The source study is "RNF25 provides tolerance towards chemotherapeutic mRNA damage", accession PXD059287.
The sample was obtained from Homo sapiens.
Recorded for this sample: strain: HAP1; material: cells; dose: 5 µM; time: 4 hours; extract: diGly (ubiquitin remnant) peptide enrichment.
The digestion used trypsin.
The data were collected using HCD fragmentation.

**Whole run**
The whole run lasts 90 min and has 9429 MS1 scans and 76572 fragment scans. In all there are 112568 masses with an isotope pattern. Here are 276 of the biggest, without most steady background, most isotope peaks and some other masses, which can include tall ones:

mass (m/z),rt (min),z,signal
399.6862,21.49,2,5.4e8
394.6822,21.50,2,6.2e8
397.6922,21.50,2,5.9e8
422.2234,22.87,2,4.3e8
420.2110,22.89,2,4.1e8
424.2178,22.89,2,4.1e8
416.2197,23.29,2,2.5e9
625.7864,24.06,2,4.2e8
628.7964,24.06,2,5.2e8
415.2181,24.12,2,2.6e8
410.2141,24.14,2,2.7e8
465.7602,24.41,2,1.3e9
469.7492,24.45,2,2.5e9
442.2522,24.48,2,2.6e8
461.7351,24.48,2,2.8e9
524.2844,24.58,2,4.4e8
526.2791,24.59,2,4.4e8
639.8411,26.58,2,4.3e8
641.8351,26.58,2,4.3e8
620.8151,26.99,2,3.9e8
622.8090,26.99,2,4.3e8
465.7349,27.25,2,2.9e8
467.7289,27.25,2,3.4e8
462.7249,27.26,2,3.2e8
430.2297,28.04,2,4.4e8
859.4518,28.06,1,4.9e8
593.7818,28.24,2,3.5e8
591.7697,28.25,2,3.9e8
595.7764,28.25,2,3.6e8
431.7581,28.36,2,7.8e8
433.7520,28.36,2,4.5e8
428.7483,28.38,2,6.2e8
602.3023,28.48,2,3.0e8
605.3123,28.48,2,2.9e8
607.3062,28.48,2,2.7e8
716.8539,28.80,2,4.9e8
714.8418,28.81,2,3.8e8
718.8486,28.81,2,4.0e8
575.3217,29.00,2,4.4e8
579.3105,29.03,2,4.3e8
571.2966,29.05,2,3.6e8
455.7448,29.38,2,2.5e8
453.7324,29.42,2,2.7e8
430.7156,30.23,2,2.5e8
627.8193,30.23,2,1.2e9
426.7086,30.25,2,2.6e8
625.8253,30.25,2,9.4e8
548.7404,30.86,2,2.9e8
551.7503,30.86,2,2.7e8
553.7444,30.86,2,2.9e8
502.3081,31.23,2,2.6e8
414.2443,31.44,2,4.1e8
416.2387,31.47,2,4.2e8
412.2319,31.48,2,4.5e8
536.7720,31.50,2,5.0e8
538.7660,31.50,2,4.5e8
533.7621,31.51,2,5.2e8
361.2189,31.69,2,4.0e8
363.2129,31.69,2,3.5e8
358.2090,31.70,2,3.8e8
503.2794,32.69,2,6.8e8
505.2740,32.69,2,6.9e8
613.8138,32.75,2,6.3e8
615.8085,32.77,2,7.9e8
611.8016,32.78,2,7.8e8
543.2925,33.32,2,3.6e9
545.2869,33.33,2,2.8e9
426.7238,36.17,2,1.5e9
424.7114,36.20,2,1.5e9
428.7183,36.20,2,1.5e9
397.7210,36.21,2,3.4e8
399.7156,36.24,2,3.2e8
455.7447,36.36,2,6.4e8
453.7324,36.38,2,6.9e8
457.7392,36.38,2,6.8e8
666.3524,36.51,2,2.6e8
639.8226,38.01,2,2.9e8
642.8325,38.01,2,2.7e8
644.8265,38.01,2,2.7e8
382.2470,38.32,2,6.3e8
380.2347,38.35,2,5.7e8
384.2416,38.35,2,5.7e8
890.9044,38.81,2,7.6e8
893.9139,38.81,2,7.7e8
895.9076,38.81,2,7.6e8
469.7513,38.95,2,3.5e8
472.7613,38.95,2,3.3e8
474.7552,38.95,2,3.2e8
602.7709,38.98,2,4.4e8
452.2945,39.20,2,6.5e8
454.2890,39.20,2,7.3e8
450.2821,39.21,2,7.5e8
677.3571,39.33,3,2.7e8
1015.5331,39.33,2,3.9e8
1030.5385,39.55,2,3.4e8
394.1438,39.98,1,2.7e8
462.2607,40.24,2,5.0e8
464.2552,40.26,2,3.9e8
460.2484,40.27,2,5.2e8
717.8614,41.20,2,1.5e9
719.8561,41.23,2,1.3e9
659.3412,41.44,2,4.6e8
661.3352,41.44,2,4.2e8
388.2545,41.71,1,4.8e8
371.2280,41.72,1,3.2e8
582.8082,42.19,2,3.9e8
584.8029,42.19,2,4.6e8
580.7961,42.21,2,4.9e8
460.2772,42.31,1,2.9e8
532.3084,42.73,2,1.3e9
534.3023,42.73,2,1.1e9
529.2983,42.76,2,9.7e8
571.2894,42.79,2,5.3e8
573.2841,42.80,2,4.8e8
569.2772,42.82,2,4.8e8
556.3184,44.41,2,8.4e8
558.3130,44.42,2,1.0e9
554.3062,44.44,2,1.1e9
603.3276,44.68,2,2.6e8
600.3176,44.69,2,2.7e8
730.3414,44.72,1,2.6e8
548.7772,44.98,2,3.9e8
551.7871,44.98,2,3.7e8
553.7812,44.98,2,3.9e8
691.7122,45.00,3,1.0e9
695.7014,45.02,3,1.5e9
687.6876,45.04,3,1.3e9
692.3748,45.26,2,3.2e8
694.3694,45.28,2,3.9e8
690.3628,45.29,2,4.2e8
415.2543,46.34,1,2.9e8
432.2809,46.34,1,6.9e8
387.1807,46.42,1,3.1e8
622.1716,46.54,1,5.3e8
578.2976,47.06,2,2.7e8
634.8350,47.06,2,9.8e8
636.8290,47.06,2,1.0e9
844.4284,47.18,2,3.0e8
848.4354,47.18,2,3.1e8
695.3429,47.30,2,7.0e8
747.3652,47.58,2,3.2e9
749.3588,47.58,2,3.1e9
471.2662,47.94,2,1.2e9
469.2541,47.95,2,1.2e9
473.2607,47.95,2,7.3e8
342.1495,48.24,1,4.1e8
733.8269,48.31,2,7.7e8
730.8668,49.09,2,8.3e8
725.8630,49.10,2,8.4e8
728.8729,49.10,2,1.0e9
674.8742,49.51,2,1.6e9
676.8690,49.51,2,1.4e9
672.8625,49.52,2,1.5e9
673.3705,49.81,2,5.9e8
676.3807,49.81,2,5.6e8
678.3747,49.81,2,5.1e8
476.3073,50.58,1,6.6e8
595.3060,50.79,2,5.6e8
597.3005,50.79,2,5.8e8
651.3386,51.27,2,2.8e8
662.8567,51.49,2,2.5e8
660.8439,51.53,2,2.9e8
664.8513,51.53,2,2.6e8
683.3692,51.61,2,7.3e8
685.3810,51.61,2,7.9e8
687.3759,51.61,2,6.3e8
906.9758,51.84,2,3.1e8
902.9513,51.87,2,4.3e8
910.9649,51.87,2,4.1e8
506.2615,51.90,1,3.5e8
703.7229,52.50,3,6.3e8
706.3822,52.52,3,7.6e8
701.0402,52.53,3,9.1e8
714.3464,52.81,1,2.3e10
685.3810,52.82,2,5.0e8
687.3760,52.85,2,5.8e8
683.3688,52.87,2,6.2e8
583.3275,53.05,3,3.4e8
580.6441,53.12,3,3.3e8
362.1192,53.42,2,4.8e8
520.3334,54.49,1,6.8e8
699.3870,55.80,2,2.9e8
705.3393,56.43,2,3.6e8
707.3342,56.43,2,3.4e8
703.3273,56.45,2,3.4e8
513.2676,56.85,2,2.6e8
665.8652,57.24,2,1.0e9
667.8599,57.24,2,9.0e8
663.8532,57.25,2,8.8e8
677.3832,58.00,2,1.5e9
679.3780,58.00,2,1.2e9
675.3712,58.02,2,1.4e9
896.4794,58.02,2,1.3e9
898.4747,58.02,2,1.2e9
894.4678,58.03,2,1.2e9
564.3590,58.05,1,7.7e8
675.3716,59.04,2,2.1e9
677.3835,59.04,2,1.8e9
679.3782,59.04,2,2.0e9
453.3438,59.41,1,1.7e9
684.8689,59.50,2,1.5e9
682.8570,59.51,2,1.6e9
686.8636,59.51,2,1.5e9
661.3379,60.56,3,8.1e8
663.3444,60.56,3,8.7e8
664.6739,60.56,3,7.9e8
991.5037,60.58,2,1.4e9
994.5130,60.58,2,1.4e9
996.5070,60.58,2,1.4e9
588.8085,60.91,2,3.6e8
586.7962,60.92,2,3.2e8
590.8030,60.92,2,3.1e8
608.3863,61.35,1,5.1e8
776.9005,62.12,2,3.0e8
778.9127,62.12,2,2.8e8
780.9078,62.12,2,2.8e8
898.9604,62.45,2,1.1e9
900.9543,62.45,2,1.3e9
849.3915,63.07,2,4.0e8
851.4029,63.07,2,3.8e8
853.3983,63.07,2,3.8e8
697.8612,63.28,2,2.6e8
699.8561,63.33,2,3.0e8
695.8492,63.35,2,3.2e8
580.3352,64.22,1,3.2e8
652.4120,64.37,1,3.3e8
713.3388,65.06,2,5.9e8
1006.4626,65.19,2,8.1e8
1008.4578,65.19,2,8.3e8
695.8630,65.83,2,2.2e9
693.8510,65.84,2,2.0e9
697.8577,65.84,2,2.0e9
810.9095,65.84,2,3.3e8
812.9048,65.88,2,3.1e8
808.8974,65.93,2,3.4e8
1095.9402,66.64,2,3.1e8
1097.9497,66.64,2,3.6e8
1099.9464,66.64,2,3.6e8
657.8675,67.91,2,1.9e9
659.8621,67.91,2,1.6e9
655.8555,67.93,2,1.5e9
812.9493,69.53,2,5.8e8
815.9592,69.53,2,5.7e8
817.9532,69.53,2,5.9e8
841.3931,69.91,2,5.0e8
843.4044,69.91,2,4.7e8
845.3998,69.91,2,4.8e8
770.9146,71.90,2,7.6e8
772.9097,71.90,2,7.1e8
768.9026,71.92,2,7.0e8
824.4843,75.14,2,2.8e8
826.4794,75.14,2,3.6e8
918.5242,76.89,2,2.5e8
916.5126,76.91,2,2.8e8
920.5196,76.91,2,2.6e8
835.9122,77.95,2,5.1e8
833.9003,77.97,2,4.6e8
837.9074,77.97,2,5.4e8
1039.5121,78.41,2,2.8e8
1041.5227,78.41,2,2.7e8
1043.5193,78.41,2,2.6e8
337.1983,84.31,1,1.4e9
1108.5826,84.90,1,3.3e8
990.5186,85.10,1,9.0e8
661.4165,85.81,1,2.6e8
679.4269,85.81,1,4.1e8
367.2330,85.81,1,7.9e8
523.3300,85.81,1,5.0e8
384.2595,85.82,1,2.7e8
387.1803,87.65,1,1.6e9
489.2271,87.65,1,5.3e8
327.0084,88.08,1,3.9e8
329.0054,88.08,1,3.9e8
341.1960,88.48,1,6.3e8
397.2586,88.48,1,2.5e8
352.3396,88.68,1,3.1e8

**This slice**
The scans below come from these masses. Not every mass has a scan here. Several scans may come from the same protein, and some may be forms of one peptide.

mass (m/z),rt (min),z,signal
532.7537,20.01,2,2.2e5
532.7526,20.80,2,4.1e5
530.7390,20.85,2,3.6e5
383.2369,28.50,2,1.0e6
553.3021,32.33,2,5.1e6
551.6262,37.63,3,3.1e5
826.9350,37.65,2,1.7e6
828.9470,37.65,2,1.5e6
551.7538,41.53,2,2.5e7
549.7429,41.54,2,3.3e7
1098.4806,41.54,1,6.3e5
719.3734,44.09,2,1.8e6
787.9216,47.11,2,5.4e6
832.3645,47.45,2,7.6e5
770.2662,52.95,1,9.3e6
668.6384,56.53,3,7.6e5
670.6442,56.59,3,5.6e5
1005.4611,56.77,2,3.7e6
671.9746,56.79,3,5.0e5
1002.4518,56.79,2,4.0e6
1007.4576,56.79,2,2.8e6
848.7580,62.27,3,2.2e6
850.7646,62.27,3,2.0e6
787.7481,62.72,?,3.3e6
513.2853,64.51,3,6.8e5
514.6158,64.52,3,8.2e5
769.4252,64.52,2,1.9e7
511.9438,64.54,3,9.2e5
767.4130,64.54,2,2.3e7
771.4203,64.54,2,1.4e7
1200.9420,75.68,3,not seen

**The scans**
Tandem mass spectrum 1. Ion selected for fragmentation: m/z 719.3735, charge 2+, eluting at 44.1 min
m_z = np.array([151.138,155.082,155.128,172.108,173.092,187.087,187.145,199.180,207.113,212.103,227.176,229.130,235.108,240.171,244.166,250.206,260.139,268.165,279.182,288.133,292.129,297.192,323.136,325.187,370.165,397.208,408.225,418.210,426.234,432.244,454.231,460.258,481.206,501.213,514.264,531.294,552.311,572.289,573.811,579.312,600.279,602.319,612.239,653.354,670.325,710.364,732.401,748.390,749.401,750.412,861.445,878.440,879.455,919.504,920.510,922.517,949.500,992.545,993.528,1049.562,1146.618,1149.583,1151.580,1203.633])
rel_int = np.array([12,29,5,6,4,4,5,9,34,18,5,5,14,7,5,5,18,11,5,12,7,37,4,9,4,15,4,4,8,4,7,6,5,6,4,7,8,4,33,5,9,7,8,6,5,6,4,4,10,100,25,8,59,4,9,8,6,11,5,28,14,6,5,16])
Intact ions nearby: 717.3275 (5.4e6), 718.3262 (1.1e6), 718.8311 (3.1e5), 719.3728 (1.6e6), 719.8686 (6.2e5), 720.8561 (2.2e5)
Leading candidate: AYGPGIEPTGNMVK(+4)
Conf.: 0.99
From: Filamin-A (FLNA, P21333)
Annotated peaks: 151.14 y1, 250.21 y2, 552.31 y5, 653.35 y6, 750.41 y7, 879.46 y8, 992.55 y9, 1049.56 y10, 1146.62 y11, 573.81 y11 2+, 1203.63 y12, 602.32 y12 2+, 235.11 b2, 292.13 b3, 732.40 y7-H2O, 861.45 y8-H2O, 670.33 b7-H2O, 207.11 a2, 710.36 prec-H2O 2+, 155.08 internal GP, 212.10 internal GPG, 268.17 internal PGI, 325.19 internal GPGI, 397.21 internal PGIE, 501.21 internal PTGNM, 600.28 internal PTGNMV

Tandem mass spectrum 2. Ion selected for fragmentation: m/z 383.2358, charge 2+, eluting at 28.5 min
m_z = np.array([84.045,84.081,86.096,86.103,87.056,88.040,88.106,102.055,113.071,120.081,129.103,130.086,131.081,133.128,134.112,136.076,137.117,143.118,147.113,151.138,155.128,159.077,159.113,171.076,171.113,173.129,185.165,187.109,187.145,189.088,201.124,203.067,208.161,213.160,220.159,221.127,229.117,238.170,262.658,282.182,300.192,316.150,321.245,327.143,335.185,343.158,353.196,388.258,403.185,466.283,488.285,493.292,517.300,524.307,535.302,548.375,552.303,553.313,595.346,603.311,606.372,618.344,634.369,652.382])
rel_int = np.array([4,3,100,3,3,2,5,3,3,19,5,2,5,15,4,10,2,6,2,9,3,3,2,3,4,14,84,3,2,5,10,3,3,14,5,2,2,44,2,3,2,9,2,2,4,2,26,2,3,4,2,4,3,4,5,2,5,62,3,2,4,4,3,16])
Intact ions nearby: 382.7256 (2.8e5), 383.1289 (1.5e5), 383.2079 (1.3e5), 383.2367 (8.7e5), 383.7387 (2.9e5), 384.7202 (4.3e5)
Leading candidate: LVSIDSK(+4)
Conf.: 0.99
From: Filamin-A (FLNA, P21333) (or a close relative)
Annotated peaks: 151.14 y1, 238.17 y2, 353.20 y3, 466.28 y4, 553.31 y5, 652.38 y6, 213.16 b2, 300.19 b3, 133.13 y1-H2O, 134.11 y1-NH3, 220.16 y2-H2O, 335.19 y3-H2O, 535.30 y5-H2O, 634.37 y6-H2O, 282.18 b3-H2O, 185.17 a2, 159.11 internal VS-CO, 173.13 internal SI-CO, 187.11 internal VS, 201.12 internal SI, 203.07 internal DS, 229.12 internal ID, 316.15 internal SID, 403.19 internal SIDS, 86.10 immonium L/I, 88.04 immonium D

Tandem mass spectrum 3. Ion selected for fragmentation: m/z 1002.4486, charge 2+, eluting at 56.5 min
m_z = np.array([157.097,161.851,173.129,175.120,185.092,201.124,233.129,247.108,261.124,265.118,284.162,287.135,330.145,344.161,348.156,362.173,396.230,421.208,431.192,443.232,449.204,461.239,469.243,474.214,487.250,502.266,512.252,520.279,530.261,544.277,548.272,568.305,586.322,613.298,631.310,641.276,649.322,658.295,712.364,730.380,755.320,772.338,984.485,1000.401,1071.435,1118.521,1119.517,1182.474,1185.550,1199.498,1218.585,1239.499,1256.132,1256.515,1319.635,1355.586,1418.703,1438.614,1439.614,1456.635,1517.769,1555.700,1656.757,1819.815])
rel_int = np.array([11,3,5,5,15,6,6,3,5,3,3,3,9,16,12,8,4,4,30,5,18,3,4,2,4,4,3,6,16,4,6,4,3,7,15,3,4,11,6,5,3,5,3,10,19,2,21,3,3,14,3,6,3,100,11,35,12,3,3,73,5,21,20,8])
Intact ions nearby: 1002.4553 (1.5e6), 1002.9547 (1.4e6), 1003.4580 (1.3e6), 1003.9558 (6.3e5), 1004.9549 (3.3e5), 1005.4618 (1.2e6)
Leading candidate: SPYTVTVGQAC[+125.0477]NPSAC[+125.0477]R
Conf.: 0.90
From: Filamin-A (FLNA, P21333)
Annotated peaks: 175.12 y1, 474.21 y3, 658.30 y5, 772.34 y6, 1000.40 y7, 1071.44 y8, 1199.50 y9, 1256.52 y10, 1355.59 y11, 1456.64 y12, 1555.70 y13, 1656.76 y14, 1819.82 y15, 185.09 b2, 348.16 b3, 449.20 b4, 548.27 b5, 649.32 b6, 641.28 y5-NH3, 755.32 y6-NH3, 1182.47 y9-NH3, 1239.50 y10-NH3, 1438.61 y12-H2O, 1439.61 y12-NH3, 330.15 b3-H2O, 431.19 b4-H2O, 530.26 b5-H2O, 631.31 b6-H2O, 730.38 b7-H2O, 157.10 a2, 421.21 a4, 520.28 a5, 173.13 internal TV-CO, 201.12 internal TV, 233.13 internal PY-CO, 247.11 internal YT-H2O, 261.12 internal PY, 265.12 internal YT, 344.16 internal PYT-H2O, 362.17 internal PYT, 461.24 internal PYTV

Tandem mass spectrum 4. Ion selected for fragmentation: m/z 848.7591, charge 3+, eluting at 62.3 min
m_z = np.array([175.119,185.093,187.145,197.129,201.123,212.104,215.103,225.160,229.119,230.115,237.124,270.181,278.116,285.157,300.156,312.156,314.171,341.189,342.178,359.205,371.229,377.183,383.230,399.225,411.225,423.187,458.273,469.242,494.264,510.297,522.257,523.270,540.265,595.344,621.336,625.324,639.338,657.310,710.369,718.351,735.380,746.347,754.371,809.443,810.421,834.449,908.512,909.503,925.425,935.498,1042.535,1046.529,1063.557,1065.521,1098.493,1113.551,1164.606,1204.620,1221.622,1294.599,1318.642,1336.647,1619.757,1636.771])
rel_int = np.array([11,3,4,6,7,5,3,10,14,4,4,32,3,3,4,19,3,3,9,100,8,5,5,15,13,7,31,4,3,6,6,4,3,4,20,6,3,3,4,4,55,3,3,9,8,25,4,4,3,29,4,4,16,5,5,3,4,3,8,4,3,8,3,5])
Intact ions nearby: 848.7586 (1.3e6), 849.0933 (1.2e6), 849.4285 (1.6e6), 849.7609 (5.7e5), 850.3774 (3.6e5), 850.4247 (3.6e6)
Leading candidate: GLVEPVDVVDNADGTQTVNYVPSR
Conf.: 0.99
From: Filamin-A (FLNA, P21333)
Annotated peaks: 175.12 y1, 359.21 y3, 458.27 y4, 621.34 y5, 735.38 y6, 834.45 y7, 935.50 y8, 1063.56 y9, 1164.61 y10, 1221.62 y11, 1336.65 y12, 1636.77 y15, 270.18 b3, 399.23 b4, 595.34 b6, 710.37 b7, 809.44 b8, 908.51 b9, 342.18 y3-NH3, 718.35 y6-NH3, 1046.53 y9-NH3, 1318.64 y12-H2O, 371.23 a4, 185.09 internal PS, 197.13 internal PV, 201.12 internal TV, 212.10 internal TQ-H2O, 215.10 internal VD, 229.12 internal VE, 230.12 internal TQ, 278.12 internal NY, 312.16 internal PVD, 314.17 internal VDV, 377.18 internal VNY, 411.23 internal PVDV, 510.30 internal PVDVV, 625.32 internal PVDVVD

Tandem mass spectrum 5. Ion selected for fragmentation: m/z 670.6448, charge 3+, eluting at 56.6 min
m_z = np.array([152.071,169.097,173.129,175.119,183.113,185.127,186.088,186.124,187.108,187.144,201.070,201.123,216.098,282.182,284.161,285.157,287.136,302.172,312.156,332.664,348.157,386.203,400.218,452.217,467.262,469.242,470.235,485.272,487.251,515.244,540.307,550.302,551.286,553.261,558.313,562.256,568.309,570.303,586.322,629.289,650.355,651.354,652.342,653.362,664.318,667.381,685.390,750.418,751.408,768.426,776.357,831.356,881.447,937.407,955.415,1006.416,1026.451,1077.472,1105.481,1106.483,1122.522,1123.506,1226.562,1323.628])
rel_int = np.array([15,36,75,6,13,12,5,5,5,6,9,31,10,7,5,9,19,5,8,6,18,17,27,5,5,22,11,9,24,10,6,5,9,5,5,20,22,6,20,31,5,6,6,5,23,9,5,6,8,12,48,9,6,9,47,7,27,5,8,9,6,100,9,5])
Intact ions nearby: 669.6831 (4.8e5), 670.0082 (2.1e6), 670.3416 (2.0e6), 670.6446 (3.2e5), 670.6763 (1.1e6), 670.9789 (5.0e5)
Leading candidate: SPYTVTVGQAC[+125.0477]NPSAC[+125.0477]R[+6.0201]
Conf.: 0.35
From: Filamin-A (FLNA, P21333), if the peptide is right
Annotated peaks: 664.32 y5, 332.66 y5 2+, 1006.42 y7, 1077.47 y8, 348.16 b3

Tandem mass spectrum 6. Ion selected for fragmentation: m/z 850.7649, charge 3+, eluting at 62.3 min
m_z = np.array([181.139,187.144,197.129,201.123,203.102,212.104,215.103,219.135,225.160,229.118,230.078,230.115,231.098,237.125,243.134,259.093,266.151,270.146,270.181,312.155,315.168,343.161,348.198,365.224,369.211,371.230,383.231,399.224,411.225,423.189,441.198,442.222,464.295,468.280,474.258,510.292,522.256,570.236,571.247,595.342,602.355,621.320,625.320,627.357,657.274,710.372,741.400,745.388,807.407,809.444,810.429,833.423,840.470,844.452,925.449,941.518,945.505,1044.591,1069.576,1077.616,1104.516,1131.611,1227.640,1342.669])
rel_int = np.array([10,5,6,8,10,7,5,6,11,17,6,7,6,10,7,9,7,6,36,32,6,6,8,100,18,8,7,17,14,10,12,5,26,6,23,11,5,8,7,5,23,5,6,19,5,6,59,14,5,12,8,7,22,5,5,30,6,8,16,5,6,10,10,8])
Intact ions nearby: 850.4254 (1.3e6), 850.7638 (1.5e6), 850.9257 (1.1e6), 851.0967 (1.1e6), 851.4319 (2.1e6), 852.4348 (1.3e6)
Against scan 4, this peptide measures about 6.02 Da heavier. Recurring here: that scan's b3, b4, b6, b7 and b8. Moved by the same mass: scan 4's y1 to 181.14, y3 to 365.22, y4 to 464.30, y5 to 627.36, y6 to 741.40.
Leading candidate: GLVEPVDVVDNADGTQTVNYVPSR(+6)
Conf.: 0.99
From: Filamin-A (FLNA, P21333)
Annotated peaks: 181.14 y1, 365.22 y3, 464.30 y4, 627.36 y5, 741.40 y6, 840.47 y7, 941.52 y8, 1069.58 y9, 1227.64 y11, 1342.67 y12, 270.18 b3, 399.22 b4, 595.34 b6, 710.37 b7, 809.44 b8, 348.20 y3-NH3, 371.23 a4, 197.13 internal PV, 201.12 internal TV, 212.10 internal TQ-H2O, 215.10 internal VD, 229.12 internal VE, 230.08 internal DN, 230.12 internal TQ, 312.16 internal PVD, 315.17 internal TVN, 411.23 internal PVDV, 441.20 internal EPVD, 510.29 internal PVDVV, 625.32 internal PVDVVD

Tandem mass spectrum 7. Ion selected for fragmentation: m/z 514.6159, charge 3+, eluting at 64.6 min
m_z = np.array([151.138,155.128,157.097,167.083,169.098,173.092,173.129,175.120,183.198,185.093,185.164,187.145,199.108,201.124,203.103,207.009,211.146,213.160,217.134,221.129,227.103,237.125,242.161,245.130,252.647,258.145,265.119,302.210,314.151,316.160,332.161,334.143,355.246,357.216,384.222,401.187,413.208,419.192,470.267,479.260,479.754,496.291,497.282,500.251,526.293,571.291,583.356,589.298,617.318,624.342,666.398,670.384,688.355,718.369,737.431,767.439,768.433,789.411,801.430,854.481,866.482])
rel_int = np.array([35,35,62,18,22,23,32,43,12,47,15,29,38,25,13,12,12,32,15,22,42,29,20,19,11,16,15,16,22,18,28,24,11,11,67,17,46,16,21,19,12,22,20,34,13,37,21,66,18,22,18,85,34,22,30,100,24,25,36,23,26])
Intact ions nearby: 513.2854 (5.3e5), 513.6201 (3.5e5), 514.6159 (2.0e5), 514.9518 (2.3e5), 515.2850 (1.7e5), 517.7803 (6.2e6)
Leading candidate: SPFSVAVSPSLDLSK(+8)
Conf.: 0.99
From: Filamin-A (FLNA, P21333)
Annotated peaks: 155.13 y1, 242.16 y2, 355.25 y3, 470.27 y4, 583.36 y5, 670.38 y6, 767.44 y7, 384.22 y7 2+, 854.48 y8, 185.09 b2, 332.16 b3, 419.19 b4, 589.30 b6, 688.36 b7, 167.08 b2-H2O, 314.15 b3-H2O, 401.19 b4-H2O, 500.25 b5-H2O, 571.29 b6-H2O, 157.10 a2, 173.13 internal SL-CO, 201.12 internal SL, 217.13 internal PF-CO, 245.13 internal PF, 258.15 internal SVA, 357.22 internal SVAV

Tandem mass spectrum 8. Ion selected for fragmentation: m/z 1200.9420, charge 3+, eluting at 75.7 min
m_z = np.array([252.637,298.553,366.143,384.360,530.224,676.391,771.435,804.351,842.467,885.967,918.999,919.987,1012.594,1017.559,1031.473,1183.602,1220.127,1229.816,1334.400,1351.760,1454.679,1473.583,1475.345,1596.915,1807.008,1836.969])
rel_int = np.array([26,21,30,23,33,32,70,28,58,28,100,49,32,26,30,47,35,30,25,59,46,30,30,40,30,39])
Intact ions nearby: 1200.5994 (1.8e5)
Leading candidate: EEGPYEVEVTYDGVPVPGSPFPLEAVAPTKPSK(gg) via the M+1 peak
Conf.: 0.40
Other contenders: EEGPYEVEVTYDGVPVPGSPFPLEAVAPTK(gg)PSK via the M+1 peak, 0.20
From: Filamin-A (FLNA, P21333), if the peptide is right
Annotated peaks under the best match: 771.44 y6, 842.47 y7, 1012.59 y9, 1351.76 y12, 676.39 y12 2+, 1836.97 y17, 919.00 y17 2+, 804.35 b7

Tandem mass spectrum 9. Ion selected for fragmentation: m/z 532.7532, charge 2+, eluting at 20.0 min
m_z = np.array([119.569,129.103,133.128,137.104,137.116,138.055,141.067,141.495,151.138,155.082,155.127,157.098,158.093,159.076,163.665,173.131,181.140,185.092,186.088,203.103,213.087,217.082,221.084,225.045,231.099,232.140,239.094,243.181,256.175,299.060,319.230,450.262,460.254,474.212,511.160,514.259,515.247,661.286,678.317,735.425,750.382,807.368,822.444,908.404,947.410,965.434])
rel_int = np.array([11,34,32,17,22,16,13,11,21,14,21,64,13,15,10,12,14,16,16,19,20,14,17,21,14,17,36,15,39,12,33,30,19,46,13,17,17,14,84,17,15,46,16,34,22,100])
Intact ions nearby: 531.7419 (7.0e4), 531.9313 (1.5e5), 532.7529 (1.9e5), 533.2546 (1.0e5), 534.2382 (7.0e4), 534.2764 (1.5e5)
Leading candidate: VGTEC[+125.0477]GNQK[+4.0251]
Conf.: 0.90
From: Filamin-A (FLNA, P21333)
Annotated peaks: 151.14 y1, 450.26 y4, 678.32 y5, 807.37 y6, 908.40 y7, 965.43 y8, 157.10 b2, 133.13 y1-H2O, 661.29 y5-NH3, 947.41 y8-H2O, 474.21 y8-H2O 2+, 129.10 a2, 141.07 internal GT-H2O, 159.08 internal GT, 203.10 internal TE-CO, 213.09 internal TE-H2O, 231.10 internal TE

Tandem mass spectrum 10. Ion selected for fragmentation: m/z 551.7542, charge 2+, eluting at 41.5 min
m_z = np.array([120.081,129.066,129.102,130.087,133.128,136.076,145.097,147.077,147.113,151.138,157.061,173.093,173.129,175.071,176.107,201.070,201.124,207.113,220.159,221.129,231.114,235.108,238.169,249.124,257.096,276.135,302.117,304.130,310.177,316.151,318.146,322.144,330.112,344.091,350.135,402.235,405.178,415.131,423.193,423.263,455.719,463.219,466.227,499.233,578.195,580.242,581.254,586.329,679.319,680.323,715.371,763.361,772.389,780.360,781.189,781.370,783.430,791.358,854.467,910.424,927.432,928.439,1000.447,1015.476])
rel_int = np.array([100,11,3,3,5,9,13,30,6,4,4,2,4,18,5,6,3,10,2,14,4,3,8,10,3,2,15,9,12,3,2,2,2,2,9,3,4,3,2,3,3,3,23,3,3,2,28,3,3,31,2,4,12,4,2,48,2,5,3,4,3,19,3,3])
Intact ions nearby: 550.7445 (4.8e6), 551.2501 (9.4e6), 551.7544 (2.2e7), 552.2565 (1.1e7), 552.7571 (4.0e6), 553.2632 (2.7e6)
Leading candidate: SSFTVDC[+125.0477]SK[+4.0251]
Conf.: 0.90
From: Filamin-A (FLNA, P21333)
Annotated peaks: 151.14 y1, 238.17 y2, 466.23 y3, 581.25 y4, 680.32 y5, 781.37 y6, 928.44 y7, 1015.48 y8, 175.07 b2, 322.14 b3, 133.13 y1-H2O, 220.16 y2-H2O, 763.36 y6-H2O, 910.42 y7-H2O, 455.72 y7-H2O 2+, 499.23 y8-H2O 2+, 157.06 b2-H2O, 304.13 b3-H2O, 405.18 b4-H2O, 147.08 a2, 173.13 internal TV-CO, 201.12 internal TV, 207.11 internal SF-CO, 221.13 internal FT-CO, 231.11 internal FT-H2O, 235.11 internal SF, 249.12 internal FT, 316.15 internal TVD, 344.09 internal DC[+125.0477], 463.22 internal FTVD, 120.08 immonium F

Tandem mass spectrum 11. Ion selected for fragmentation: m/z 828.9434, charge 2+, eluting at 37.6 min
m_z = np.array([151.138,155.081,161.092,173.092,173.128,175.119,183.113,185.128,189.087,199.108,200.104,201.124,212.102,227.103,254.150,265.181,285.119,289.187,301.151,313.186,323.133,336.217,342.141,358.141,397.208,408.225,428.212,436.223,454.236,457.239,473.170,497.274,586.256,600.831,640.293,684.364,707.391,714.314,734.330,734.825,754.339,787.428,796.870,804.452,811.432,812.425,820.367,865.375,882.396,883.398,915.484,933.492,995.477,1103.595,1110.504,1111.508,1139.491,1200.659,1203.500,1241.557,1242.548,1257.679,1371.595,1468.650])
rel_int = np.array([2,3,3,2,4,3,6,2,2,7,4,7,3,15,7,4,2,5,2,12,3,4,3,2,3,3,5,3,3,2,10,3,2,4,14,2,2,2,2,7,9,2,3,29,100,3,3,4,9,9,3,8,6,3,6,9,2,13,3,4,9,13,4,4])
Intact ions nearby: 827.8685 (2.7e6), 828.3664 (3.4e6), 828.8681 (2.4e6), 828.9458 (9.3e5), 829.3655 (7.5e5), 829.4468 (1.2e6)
Leading candidate: VTAQGPGLEPSGNIANK(+4)
Conf.: 0.99
From: Filamin-A (FLNA, P21333)
Annotated peaks: 151.14 y1, 265.18 y2, 336.22 y3, 707.39 y7, 804.45 y8, 933.49 y9, 1103.60 y11, 1200.66 y12, 600.83 y12 2+, 1257.68 y13, 201.12 b2, 457.24 b5, 787.43 y8-NH3, 915.48 y9-H2O, 684.36 y14-H2O 2+, 183.11 b2-H2O, 254.15 b3-H2O, 173.13 a2, 212.10 internal GPG, 301.15 internal TAQ, 397.21 internal PGLE

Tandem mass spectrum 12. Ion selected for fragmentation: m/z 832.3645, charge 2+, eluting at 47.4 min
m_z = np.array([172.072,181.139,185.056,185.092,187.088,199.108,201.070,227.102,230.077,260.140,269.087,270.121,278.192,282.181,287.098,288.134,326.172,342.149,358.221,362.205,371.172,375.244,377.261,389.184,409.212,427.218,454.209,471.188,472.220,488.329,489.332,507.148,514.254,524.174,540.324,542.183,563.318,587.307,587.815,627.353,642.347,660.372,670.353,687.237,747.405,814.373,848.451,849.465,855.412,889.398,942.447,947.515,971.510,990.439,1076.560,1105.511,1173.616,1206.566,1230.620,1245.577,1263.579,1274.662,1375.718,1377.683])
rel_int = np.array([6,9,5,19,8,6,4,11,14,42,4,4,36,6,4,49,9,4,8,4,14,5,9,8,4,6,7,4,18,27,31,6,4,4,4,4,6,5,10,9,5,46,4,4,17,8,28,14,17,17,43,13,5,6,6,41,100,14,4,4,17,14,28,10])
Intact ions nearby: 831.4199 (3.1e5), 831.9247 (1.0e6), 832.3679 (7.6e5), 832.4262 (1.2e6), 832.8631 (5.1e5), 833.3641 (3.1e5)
Leading candidate: DNGNGTYSC[+125.0477]SYVPR[+6.0201]
Conf.: 0.90
From: Filamin-A (FLNA, P21333)
Annotated peaks: 181.14 y1, 278.19 y2, 377.26 y3, 540.32 y4, 627.35 y5, 855.41 y6, 942.45 y7, 1105.51 y8, 1206.57 y9, 1263.58 y10, 230.08 b2, 287.10 b3, 1245.58 y10-H2O, 269.09 b3-H2O, 542.18 b6-NH3

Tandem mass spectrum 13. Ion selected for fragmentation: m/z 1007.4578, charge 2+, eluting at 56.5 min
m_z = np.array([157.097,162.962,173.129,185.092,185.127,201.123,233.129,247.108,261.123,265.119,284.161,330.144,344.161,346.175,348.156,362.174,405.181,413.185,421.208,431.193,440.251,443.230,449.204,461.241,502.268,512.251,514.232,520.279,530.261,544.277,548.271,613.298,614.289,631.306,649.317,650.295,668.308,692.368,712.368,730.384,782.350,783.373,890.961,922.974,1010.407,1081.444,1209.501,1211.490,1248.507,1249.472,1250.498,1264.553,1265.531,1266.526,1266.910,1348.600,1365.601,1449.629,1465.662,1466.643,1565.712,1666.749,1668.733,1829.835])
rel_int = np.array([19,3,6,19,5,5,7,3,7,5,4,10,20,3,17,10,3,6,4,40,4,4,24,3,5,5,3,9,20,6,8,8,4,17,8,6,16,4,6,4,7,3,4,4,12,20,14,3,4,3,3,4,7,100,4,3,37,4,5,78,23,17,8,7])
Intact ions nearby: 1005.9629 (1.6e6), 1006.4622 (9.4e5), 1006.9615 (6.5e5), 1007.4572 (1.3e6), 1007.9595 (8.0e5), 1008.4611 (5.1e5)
Against scan 3, this peptide measures about 10.02 Da heavier. Shared peaks include that scan's b2, b3, b4, b5 and b6. Moved by the same mass: scan 3's y5 to 668.31, y6 to 782.35, y7 to 1010.41, y8 to 1081.44, y9 to 1209.50.
Leading candidate: SPYTVTVGQAC[+125.0477]NPSAC[+125.0477]R[+10.0083]
Conf.: 0.90
From: Filamin-A (FLNA, P21333)
Annotated peaks: 185.13 y1, 413.19 y2, 668.31 y5, 782.35 y6, 1010.41 y7, 1081.44 y8, 1209.50 y9, 1266.53 y10, 1365.60 y11, 1466.64 y12, 1565.71 y13, 1666.75 y14, 1829.84 y15, 185.09 b2, 348.16 b3, 449.20 b4, 548.27 b5, 649.32 b6, 650.30 y5-H2O, 1248.51 y10-H2O, 330.14 b3-H2O, 431.19 b4-H2O, 530.26 b5-H2O, 631.31 b6-H2O, 730.38 b7-H2O, 157.10 a2, 421.21 a4, 520.28 a5, 173.13 internal TV-CO, 201.12 internal TV, 233.13 internal PY-CO, 247.11 internal YT-H2O, 261.12 internal PY, 265.12 internal YT, 344.16 internal PYT-H2O, 362.17 internal PYT, 461.24 internal PYTV

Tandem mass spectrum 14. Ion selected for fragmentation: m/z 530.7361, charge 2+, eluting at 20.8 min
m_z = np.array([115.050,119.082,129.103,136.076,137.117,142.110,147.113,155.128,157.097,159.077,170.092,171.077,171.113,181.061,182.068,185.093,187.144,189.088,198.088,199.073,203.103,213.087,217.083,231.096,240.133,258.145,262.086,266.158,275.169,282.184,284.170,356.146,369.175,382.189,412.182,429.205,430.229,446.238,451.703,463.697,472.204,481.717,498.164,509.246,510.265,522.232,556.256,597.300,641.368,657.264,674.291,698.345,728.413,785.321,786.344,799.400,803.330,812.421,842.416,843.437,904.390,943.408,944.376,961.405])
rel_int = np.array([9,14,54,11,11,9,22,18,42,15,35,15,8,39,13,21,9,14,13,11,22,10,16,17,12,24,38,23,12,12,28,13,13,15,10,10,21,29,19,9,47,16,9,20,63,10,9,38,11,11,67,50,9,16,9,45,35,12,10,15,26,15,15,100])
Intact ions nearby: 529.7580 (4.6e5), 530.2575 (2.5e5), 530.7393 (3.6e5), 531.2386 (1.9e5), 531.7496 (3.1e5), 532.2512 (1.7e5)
Relative to scan 9, this peptide measures about 4.03 Da lighter. Recurring here: that scan's b2. Moved by the same mass: scan 9's y4 to 446.24, y5 to 674.29, y6 to 803.33, y7 to 904.39, y8 to 961.41.
Leading candidate: VGTEC[+125.0477]GNQK
Conf.: 0.90
From: Filamin-A (FLNA, P21333)
Annotated peaks: 147.11 y1, 275.17 y2, 446.24 y4, 674.29 y5, 803.33 y6, 904.39 y7, 961.41 y8, 157.10 b2, 258.15 b3, 429.21 y4-NH3, 657.26 y5-NH3, 785.32 y6-H2O, 943.41 y8-H2O, 944.38 y8-NH3, 472.20 y8-H2O 2+, 240.13 b3-H2O, 369.18 b4-H2O, 129.10 a2, 522.23 prec-NH3 2+, 159.08 internal GT, 203.10 internal TE-CO, 213.09 internal TE-H2O, 231.10 internal TE

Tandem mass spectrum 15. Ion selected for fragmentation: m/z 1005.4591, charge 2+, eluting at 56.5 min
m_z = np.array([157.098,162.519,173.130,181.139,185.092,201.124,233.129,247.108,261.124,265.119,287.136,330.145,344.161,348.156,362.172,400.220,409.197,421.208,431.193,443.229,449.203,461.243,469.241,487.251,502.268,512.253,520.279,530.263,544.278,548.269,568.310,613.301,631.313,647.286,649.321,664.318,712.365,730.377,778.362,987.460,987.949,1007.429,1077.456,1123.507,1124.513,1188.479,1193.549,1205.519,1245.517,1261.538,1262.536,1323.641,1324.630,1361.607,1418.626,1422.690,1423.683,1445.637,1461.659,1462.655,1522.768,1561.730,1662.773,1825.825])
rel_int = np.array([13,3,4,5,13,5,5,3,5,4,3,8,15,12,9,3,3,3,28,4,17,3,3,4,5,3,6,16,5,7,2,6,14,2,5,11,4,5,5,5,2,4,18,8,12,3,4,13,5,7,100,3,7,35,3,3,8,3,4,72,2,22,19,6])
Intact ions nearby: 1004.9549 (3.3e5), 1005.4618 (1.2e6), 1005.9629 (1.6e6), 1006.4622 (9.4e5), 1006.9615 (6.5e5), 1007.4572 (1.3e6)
Against scan 3, this peptide measures about 6.02 Da heavier. Recurring here: scan 3's b2, b3, b4, b5 and b6. Moved by the same mass: scan 3's y1 to 181.14, y5 to 664.32, y6 to 778.36, y8 to 1077.46, y9 to 1205.52.
Leading candidate: SPYTVTVGQAC[+125.0477]NPSAC[+125.0477]R[+6.0201]
Conf.: 0.90
From: Filamin-A (FLNA, P21333)
Annotated peaks: 181.14 y1, 409.20 y2, 664.32 y5, 778.36 y6, 1077.46 y8, 1205.52 y9, 1262.54 y10, 1361.61 y11, 1462.66 y12, 1561.73 y13, 1662.77 y14, 1825.83 y15, 185.09 b2, 348.16 b3, 449.20 b4, 548.27 b5, 649.32 b6, 647.29 y5-NH3, 1188.48 y9-NH3, 1245.52 y10-NH3, 1445.64 y12-NH3, 330.15 b3-H2O, 431.19 b4-H2O, 530.26 b5-H2O, 631.31 b6-H2O, 730.38 b7-H2O, 157.10 a2, 421.21 a4, 520.28 a5, 173.13 internal TV-CO, 201.12 internal TV, 233.13 internal PY-CO, 247.11 internal YT-H2O, 261.12 internal PY, 265.12 internal YT, 344.16 internal PYT-H2O, 362.17 internal PYT, 461.24 internal PYTV

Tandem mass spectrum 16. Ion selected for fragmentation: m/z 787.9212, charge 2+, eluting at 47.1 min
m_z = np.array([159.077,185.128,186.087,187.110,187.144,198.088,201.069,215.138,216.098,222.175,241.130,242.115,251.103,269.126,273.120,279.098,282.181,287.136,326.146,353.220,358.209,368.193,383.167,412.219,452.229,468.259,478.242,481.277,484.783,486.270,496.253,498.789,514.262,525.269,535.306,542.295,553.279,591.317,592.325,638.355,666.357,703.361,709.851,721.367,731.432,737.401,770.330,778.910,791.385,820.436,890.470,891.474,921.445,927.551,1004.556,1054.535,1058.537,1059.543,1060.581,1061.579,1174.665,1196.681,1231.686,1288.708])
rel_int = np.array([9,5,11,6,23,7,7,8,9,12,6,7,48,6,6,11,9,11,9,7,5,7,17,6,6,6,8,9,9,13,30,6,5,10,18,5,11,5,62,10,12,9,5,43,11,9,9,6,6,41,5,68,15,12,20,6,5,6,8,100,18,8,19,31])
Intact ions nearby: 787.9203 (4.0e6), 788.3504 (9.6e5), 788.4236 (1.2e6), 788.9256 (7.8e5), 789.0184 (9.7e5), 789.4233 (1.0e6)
Leading candidate: GAGTGGLGLAVEGPSEAK(+4)
Conf.: 0.99
From: Filamin-A (FLNA, P21333)
Annotated peaks: 222.18 y2, 535.31 y5, 592.33 y6, 721.37 y7, 820.44 y8, 891.47 y9, 1004.56 y10, 1061.58 y11, 1174.67 y12, 1231.69 y13, 1288.71 y14, 186.09 b3, 287.14 b4, 514.26 b7, 703.36 y7-H2O, 269.13 b4-H2O, 326.15 b5-H2O, 383.17 b6-H2O, 496.25 b7-H2O, 553.28 b8-H2O, 666.36 b9-H2O, 737.40 b10-H2O, 486.27 a7, 778.91 prec-H2O 2+, 159.08 internal GT, 185.13 internal LA, 198.09 internal GTG-H2O, 216.10 internal GTG, 242.12 internal GPS, 273.12 internal GTGG

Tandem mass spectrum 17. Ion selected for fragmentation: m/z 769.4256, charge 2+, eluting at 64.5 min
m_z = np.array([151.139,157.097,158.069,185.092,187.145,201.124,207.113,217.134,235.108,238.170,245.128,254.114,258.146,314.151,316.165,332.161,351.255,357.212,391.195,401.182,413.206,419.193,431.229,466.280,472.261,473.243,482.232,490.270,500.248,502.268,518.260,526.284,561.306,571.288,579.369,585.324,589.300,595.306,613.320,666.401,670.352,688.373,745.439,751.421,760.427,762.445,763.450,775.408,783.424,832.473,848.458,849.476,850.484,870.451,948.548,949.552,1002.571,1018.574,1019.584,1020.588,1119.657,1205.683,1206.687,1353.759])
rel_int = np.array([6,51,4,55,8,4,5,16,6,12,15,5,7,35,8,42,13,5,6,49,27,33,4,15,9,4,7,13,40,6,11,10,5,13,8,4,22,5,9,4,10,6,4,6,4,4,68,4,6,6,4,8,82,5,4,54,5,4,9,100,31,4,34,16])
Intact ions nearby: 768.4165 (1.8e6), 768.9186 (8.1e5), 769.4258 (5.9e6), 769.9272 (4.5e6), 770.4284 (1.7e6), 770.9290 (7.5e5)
Compared with scan 7, the neutral mass is about 3.99 Da lighter. Shared peaks include that scan's b2, b3, b4 and b6. Moved by the same mass: that scan's y1 to 151.14, y2 to 238.17, y3 to 351.26, y4 to 466.28, y5 to 579.37.
Leading candidate: SPFSVAVSPSLDLSK(+4)
Conf.: 0.99
From: Filamin-A (FLNA, P21333)
Annotated peaks: 151.14 y1, 238.17 y2, 351.26 y3, 466.28 y4, 579.37 y5, 666.40 y6, 763.45 y7, 850.48 y8, 949.55 y9, 1020.59 y10, 1119.66 y11, 1206.69 y12, 1353.76 y13, 185.09 b2, 332.16 b3, 419.19 b4, 518.26 b5, 589.30 b6, 688.37 b7, 745.44 y7-H2O, 832.47 y8-H2O, 1002.57 y10-H2O, 314.15 b3-H2O, 401.18 b4-H2O, 500.25 b5-H2O, 571.29 b6-H2O, 670.35 b7-H2O, 157.10 a2, 391.20 a4, 490.27 a5, 561.31 a6, 760.43 prec-H2O 2+, 201.12 internal SL, 207.11 internal FS-CO, 217.13 internal PF-CO, 235.11 internal FS, 245.13 internal PF, 258.15 internal SVA, 357.21 internal SVAV, 413.21 internal PSLD, 431.23 internal PFSV, 502.27 internal PFSVA, 526.28 internal PSLDL, 613.32 internal PSLDLS

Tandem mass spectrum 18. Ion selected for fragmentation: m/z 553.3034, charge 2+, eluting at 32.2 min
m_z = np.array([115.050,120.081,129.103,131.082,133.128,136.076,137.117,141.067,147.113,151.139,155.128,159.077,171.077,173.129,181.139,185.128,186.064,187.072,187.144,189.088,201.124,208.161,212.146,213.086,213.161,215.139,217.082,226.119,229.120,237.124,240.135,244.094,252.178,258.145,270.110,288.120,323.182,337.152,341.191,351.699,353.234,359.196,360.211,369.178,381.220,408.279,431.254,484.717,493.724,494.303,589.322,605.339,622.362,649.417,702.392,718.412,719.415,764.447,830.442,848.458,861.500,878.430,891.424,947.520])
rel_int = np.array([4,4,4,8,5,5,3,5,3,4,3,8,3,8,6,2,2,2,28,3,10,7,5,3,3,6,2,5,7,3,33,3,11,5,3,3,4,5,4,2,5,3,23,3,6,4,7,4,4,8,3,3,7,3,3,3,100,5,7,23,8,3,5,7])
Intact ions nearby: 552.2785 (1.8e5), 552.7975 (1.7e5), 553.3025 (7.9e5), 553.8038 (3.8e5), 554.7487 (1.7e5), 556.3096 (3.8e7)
Leading candidate: GTVEPQLEAR(+6)
Conf.: 0.99
From: Filamin-A (FLNA, P21333)
Annotated peaks: 181.14 y1, 252.18 y2, 381.22 y3, 494.30 y4, 622.36 y5, 719.42 y6, 360.21 y6 2+, 848.46 y7, 947.52 y8, 159.08 b2, 258.15 b3, 605.34 y5-NH3, 702.39 y6-NH3, 351.70 y6-NH3 2+, 830.44 y7-H2O, 141.07 b2-H2O, 240.14 b3-H2O, 369.18 b4-H2O, 131.08 a2, 173.13 internal TV-CO, 201.12 internal TV, 226.12 internal PQ, 229.12 internal VE

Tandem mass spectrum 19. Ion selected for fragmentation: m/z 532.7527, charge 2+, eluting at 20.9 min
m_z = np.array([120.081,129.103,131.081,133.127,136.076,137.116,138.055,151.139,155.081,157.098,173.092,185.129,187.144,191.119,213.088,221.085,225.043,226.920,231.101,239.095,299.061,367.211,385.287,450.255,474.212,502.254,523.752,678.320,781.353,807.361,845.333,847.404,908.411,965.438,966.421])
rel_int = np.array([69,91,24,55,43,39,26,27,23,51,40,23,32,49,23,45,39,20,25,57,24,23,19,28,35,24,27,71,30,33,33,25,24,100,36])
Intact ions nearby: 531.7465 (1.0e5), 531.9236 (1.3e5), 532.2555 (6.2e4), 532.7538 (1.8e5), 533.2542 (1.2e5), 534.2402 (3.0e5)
The same precursor as scan 9. Shared peaks include that scan's b2, y1, y5, y6, y7 and y8.
Leading candidate: VGTEC[+125.0477]GNQK[+4.0251]
Conf.: 0.90
From: Filamin-A (FLNA, P21333)
Annotated peaks: 151.14 y1, 678.32 y5, 807.36 y6, 908.41 y7, 965.44 y8, 157.10 b2, 133.13 y1-H2O, 474.21 y8-H2O 2+, 129.10 a2, 523.75 prec-H2O 2+

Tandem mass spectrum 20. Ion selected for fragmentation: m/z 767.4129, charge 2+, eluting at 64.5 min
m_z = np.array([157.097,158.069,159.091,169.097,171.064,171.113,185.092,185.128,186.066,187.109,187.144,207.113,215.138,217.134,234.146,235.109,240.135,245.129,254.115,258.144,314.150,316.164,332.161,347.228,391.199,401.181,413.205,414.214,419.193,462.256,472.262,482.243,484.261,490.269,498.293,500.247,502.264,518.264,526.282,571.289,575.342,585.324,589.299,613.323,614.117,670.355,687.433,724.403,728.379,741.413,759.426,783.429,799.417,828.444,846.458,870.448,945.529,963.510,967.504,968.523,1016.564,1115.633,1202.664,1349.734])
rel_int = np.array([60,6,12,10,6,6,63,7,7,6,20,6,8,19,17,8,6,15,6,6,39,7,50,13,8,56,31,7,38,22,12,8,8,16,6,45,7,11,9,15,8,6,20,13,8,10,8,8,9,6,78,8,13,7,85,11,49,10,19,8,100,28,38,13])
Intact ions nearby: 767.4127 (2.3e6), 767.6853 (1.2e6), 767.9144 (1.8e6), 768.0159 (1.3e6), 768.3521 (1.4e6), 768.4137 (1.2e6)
Compared with scan 17, this peptide measures about 4.03 Da lighter. Shared peaks include that scan's b2, b3, b4, b5 and b6. Shifted by that mass: that scan's y2 to 234.15, y3 to 347.23, y4 to 462.26, y5 to 575.34, y7 to 759.43.
Leading candidate: SPFSVAVSPSLDLSK
Conf.: 0.99
From: Filamin-A (FLNA, P21333)
Annotated peaks: 234.15 y2, 347.23 y3, 462.26 y4, 575.34 y5, 759.43 y7, 846.46 y8, 945.53 y9, 1016.56 y10, 1115.63 y11, 1202.66 y12, 1349.73 y13, 185.09 b2, 332.16 b3, 419.19 b4, 518.26 b5, 589.30 b6, 741.41 y7-H2O, 828.44 y8-H2O, 314.15 b3-H2O, 401.18 b4-H2O, 500.25 b5-H2O, 571.29 b6-H2O, 670.36 b7-H2O, 157.10 a2, 391.20 a4, 490.27 a5, 169.10 internal SV-H2O, 171.11 internal VA, 187.11 internal SV, 207.11 internal FS-CO, 217.13 internal PF-CO, 235.11 internal FS, 240.14 internal SVA-H2O, 245.13 internal PF, 258.14 internal SVA, 413.21 internal PSLD, 502.26 internal PFSVA, 613.32 internal PSLDLS

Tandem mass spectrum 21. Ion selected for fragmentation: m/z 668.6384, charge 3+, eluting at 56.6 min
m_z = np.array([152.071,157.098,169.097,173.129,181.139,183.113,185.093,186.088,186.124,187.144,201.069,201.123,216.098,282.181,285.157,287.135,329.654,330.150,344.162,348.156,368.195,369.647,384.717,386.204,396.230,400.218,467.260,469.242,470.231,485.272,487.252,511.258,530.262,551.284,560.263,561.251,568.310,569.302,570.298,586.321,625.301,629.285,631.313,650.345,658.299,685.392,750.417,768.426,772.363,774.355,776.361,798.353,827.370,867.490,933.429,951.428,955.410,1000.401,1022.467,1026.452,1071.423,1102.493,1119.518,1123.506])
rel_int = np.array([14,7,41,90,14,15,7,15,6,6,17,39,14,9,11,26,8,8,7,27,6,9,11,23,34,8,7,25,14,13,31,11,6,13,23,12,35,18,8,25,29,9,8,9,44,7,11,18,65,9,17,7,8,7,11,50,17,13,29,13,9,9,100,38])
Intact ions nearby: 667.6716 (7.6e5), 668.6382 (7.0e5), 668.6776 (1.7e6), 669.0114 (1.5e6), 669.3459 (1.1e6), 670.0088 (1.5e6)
The same neutral mass as scan 3, at another charge and at about the same time. Recurring here: that scan's b2, b3, y5 and y7.
Leading candidate: SPYTVTVGQAC[+125.0477]NPSAC[+125.0477]R
Conf.: 0.90
From: Filamin-A (FLNA, P21333)
Annotated peaks: 561.25 y4, 658.30 y5, 329.65 y5 2+, 1000.40 y7, 185.09 b2, 348.16 b3, 330.15 b3-H2O, 530.26 b5-H2O, 631.31 b6-H2O, 157.10 a2

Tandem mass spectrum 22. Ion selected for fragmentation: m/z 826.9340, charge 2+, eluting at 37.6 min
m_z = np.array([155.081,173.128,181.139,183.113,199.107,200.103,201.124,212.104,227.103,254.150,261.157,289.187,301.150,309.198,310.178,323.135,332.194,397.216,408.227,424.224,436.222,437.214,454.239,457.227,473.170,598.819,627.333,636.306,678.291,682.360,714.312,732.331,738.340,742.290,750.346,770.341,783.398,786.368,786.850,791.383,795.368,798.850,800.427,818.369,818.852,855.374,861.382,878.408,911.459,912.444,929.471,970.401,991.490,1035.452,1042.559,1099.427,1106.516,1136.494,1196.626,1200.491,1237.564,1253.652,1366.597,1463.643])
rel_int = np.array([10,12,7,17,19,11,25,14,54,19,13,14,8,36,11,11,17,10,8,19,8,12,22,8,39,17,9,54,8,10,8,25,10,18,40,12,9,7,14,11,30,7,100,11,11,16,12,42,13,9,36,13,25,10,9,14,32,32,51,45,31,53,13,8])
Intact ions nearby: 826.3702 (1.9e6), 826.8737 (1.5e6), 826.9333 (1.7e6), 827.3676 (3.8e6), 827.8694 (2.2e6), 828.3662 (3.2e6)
Relative to scan 11, the neutral mass is about 4.02 Da lighter. Recurring here: scan 11's b2. Shifted by that mass: that scan's y2 to 261.16, y3 to 332.19, y8 to 800.43, y9 to 929.47, y12 to 1196.63.
Leading candidate: VTAQGPGLEPSGNIANK
Conf.: 0.99
From: Filamin-A (FLNA, P21333)
Annotated peaks: 261.16 y2, 332.19 y3, 800.43 y8, 929.47 y9, 1042.56 y10, 1196.63 y12, 598.82 y12 2+, 1253.65 y13, 627.33 y13 2+, 201.12 b2, 783.40 y8-NH3, 911.46 y9-H2O, 912.44 y9-NH3, 682.36 y14-H2O 2+, 183.11 b2-H2O, 254.15 b3-H2O, 173.13 a2, 212.10 internal GPG, 301.15 internal TAQ

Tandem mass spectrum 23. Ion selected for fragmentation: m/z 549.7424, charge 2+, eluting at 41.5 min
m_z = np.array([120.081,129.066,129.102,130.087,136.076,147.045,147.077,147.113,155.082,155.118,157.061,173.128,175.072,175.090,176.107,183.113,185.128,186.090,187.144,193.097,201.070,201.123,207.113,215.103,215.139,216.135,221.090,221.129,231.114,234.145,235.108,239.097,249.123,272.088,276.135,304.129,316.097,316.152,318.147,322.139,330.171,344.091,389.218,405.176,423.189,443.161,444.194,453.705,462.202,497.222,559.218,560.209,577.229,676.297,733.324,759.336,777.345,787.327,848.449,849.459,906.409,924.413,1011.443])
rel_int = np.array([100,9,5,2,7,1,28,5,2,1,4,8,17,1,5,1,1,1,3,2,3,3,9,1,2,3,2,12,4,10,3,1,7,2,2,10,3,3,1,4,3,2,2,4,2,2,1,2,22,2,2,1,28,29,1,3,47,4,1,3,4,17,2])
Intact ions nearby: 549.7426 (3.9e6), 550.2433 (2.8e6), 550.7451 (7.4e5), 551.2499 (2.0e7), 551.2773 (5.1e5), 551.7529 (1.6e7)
Against scan 10, this peptide measures about 4.02 Da lighter. The peaks in common include that scan's b2 and b3. Shifted by that mass: scan 10's y1 to 147.11, y2 to 234.15, y3 to 462.20, y4 to 577.23, y5 to 676.30.
Leading candidate: SSFTVDC[+125.0477]SK
Conf.: 0.90
From: Filamin-A (FLNA, P21333)
Annotated peaks: 147.11 y1, 234.15 y2, 462.20 y3, 577.23 y4, 676.30 y5, 777.35 y6, 924.41 y7, 1011.44 y8, 175.07 b2, 322.14 b3, 423.19 b4, 129.10 y1-H2O, 130.09 y1-NH3, 216.14 y2-H2O, 444.19 y3-H2O, 559.22 y4-H2O, 759.34 y6-H2O, 906.41 y7-H2O, 453.71 y7-H2O 2+, 497.22 y8-H2O 2+, 157.06 b2-H2O, 304.13 b3-H2O, 405.18 b4-H2O, 147.08 a2, 173.13 internal TV-CO, 183.11 internal TV-H2O, 201.12 internal TV, 207.11 internal SF-CO, 215.10 internal VD, 221.13 internal FT-CO, 231.11 internal FT-H2O, 235.11 internal SF, 249.12 internal FT, 316.10 internal C[+125.0477]S, 316.15 internal TVD, 344.09 internal DC[+125.0477], 443.16 internal VDC[+125.0477], 120.08 immonium F

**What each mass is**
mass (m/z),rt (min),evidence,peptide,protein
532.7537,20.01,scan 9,VGTEC[+125.0477]GNQK[+4.0251],FLNA
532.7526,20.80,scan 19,VGTEC[+125.0477]GNQK[+4.0251],FLNA
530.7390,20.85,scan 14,VGTEC[+125.0477]GNQK,FLNA
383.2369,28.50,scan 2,LVSIDSK(+4),FLNA (or a close relative)
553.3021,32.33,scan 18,GTVEPQLEAR(+6),FLNA
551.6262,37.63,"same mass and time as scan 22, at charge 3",VTAQGPGLEPSGNIANK,FLNA
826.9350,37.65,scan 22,VTAQGPGLEPSGNIANK,FLNA
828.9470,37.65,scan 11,VTAQGPGLEPSGNIANK(+4),FLNA
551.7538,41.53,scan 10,SSFTVDC[+125.0477]SK[+4.0251],FLNA
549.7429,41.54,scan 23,SSFTVDC[+125.0477]SK,FLNA
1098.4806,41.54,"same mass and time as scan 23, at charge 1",SSFTVDC[+125.0477]SK,FLNA
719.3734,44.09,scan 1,AYGPGIEPTGNMVK(+4),FLNA
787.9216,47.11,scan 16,GAGTGGLGLAVEGPSEAK(+4),FLNA
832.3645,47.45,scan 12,DNGNGTYSC[+125.0477]SYVPR[+6.0201],FLNA
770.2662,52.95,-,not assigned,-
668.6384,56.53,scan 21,SPYTVTVGQAC[+125.0477]NPSAC[+125.0477]R,FLNA
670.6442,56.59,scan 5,SPYTVTVGQAC[+125.0477]NPSAC[+125.0477]R[+6.0201] (only a guess),"FLNA, if the peptide is right"
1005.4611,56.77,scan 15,SPYTVTVGQAC[+125.0477]NPSAC[+125.0477]R[+6.0201],FLNA
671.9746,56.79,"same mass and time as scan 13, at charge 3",SPYTVTVGQAC[+125.0477]NPSAC[+125.0477]R[+10.0083],FLNA
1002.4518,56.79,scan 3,SPYTVTVGQAC[+125.0477]NPSAC[+125.0477]R,FLNA
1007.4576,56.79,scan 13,SPYTVTVGQAC[+125.0477]NPSAC[+125.0477]R[+10.0083],FLNA
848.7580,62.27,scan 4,GLVEPVDVVDNADGTQTVNYVPSR,FLNA
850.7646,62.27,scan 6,GLVEPVDVVDNADGTQTVNYVPSR(+6),FLNA
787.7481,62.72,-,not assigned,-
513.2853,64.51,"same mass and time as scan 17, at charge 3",SPFSVAVSPSLDLSK(+4),FLNA
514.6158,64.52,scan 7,SPFSVAVSPSLDLSK(+8),FLNA
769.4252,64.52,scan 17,SPFSVAVSPSLDLSK(+4),FLNA
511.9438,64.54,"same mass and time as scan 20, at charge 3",SPFSVAVSPSLDLSK,FLNA
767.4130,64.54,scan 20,SPFSVAVSPSLDLSK,FLNA
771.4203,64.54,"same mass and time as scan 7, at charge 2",SPFSVAVSPSLDLSK(+8),FLNA
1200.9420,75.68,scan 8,EEGPYEVEVTYDGVPVPGSPFPLEAVAPTKPSK(gg) via the M+1 peak (only a guess),"FLNA, if the peptide is right"

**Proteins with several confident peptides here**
- Scans 1, 2, 3, 4, 6, 7, 9, 10, 11, 12, 13, 14, 15, 16, 17, 18, 19, 20, 21, 22 and 23: 11 peptides of Filamin-A (FLNA, P21333). These scans cover residues 121-127, 286-299, 384-400, 428-437, 468-484, 570-578, 725-738, 959-973, 1382-1399, 1492-1515 and 2576-2584 of its 2647 residues. 1 of the peptides could also come from a close relative. Scans 5 and 8 may belong here too.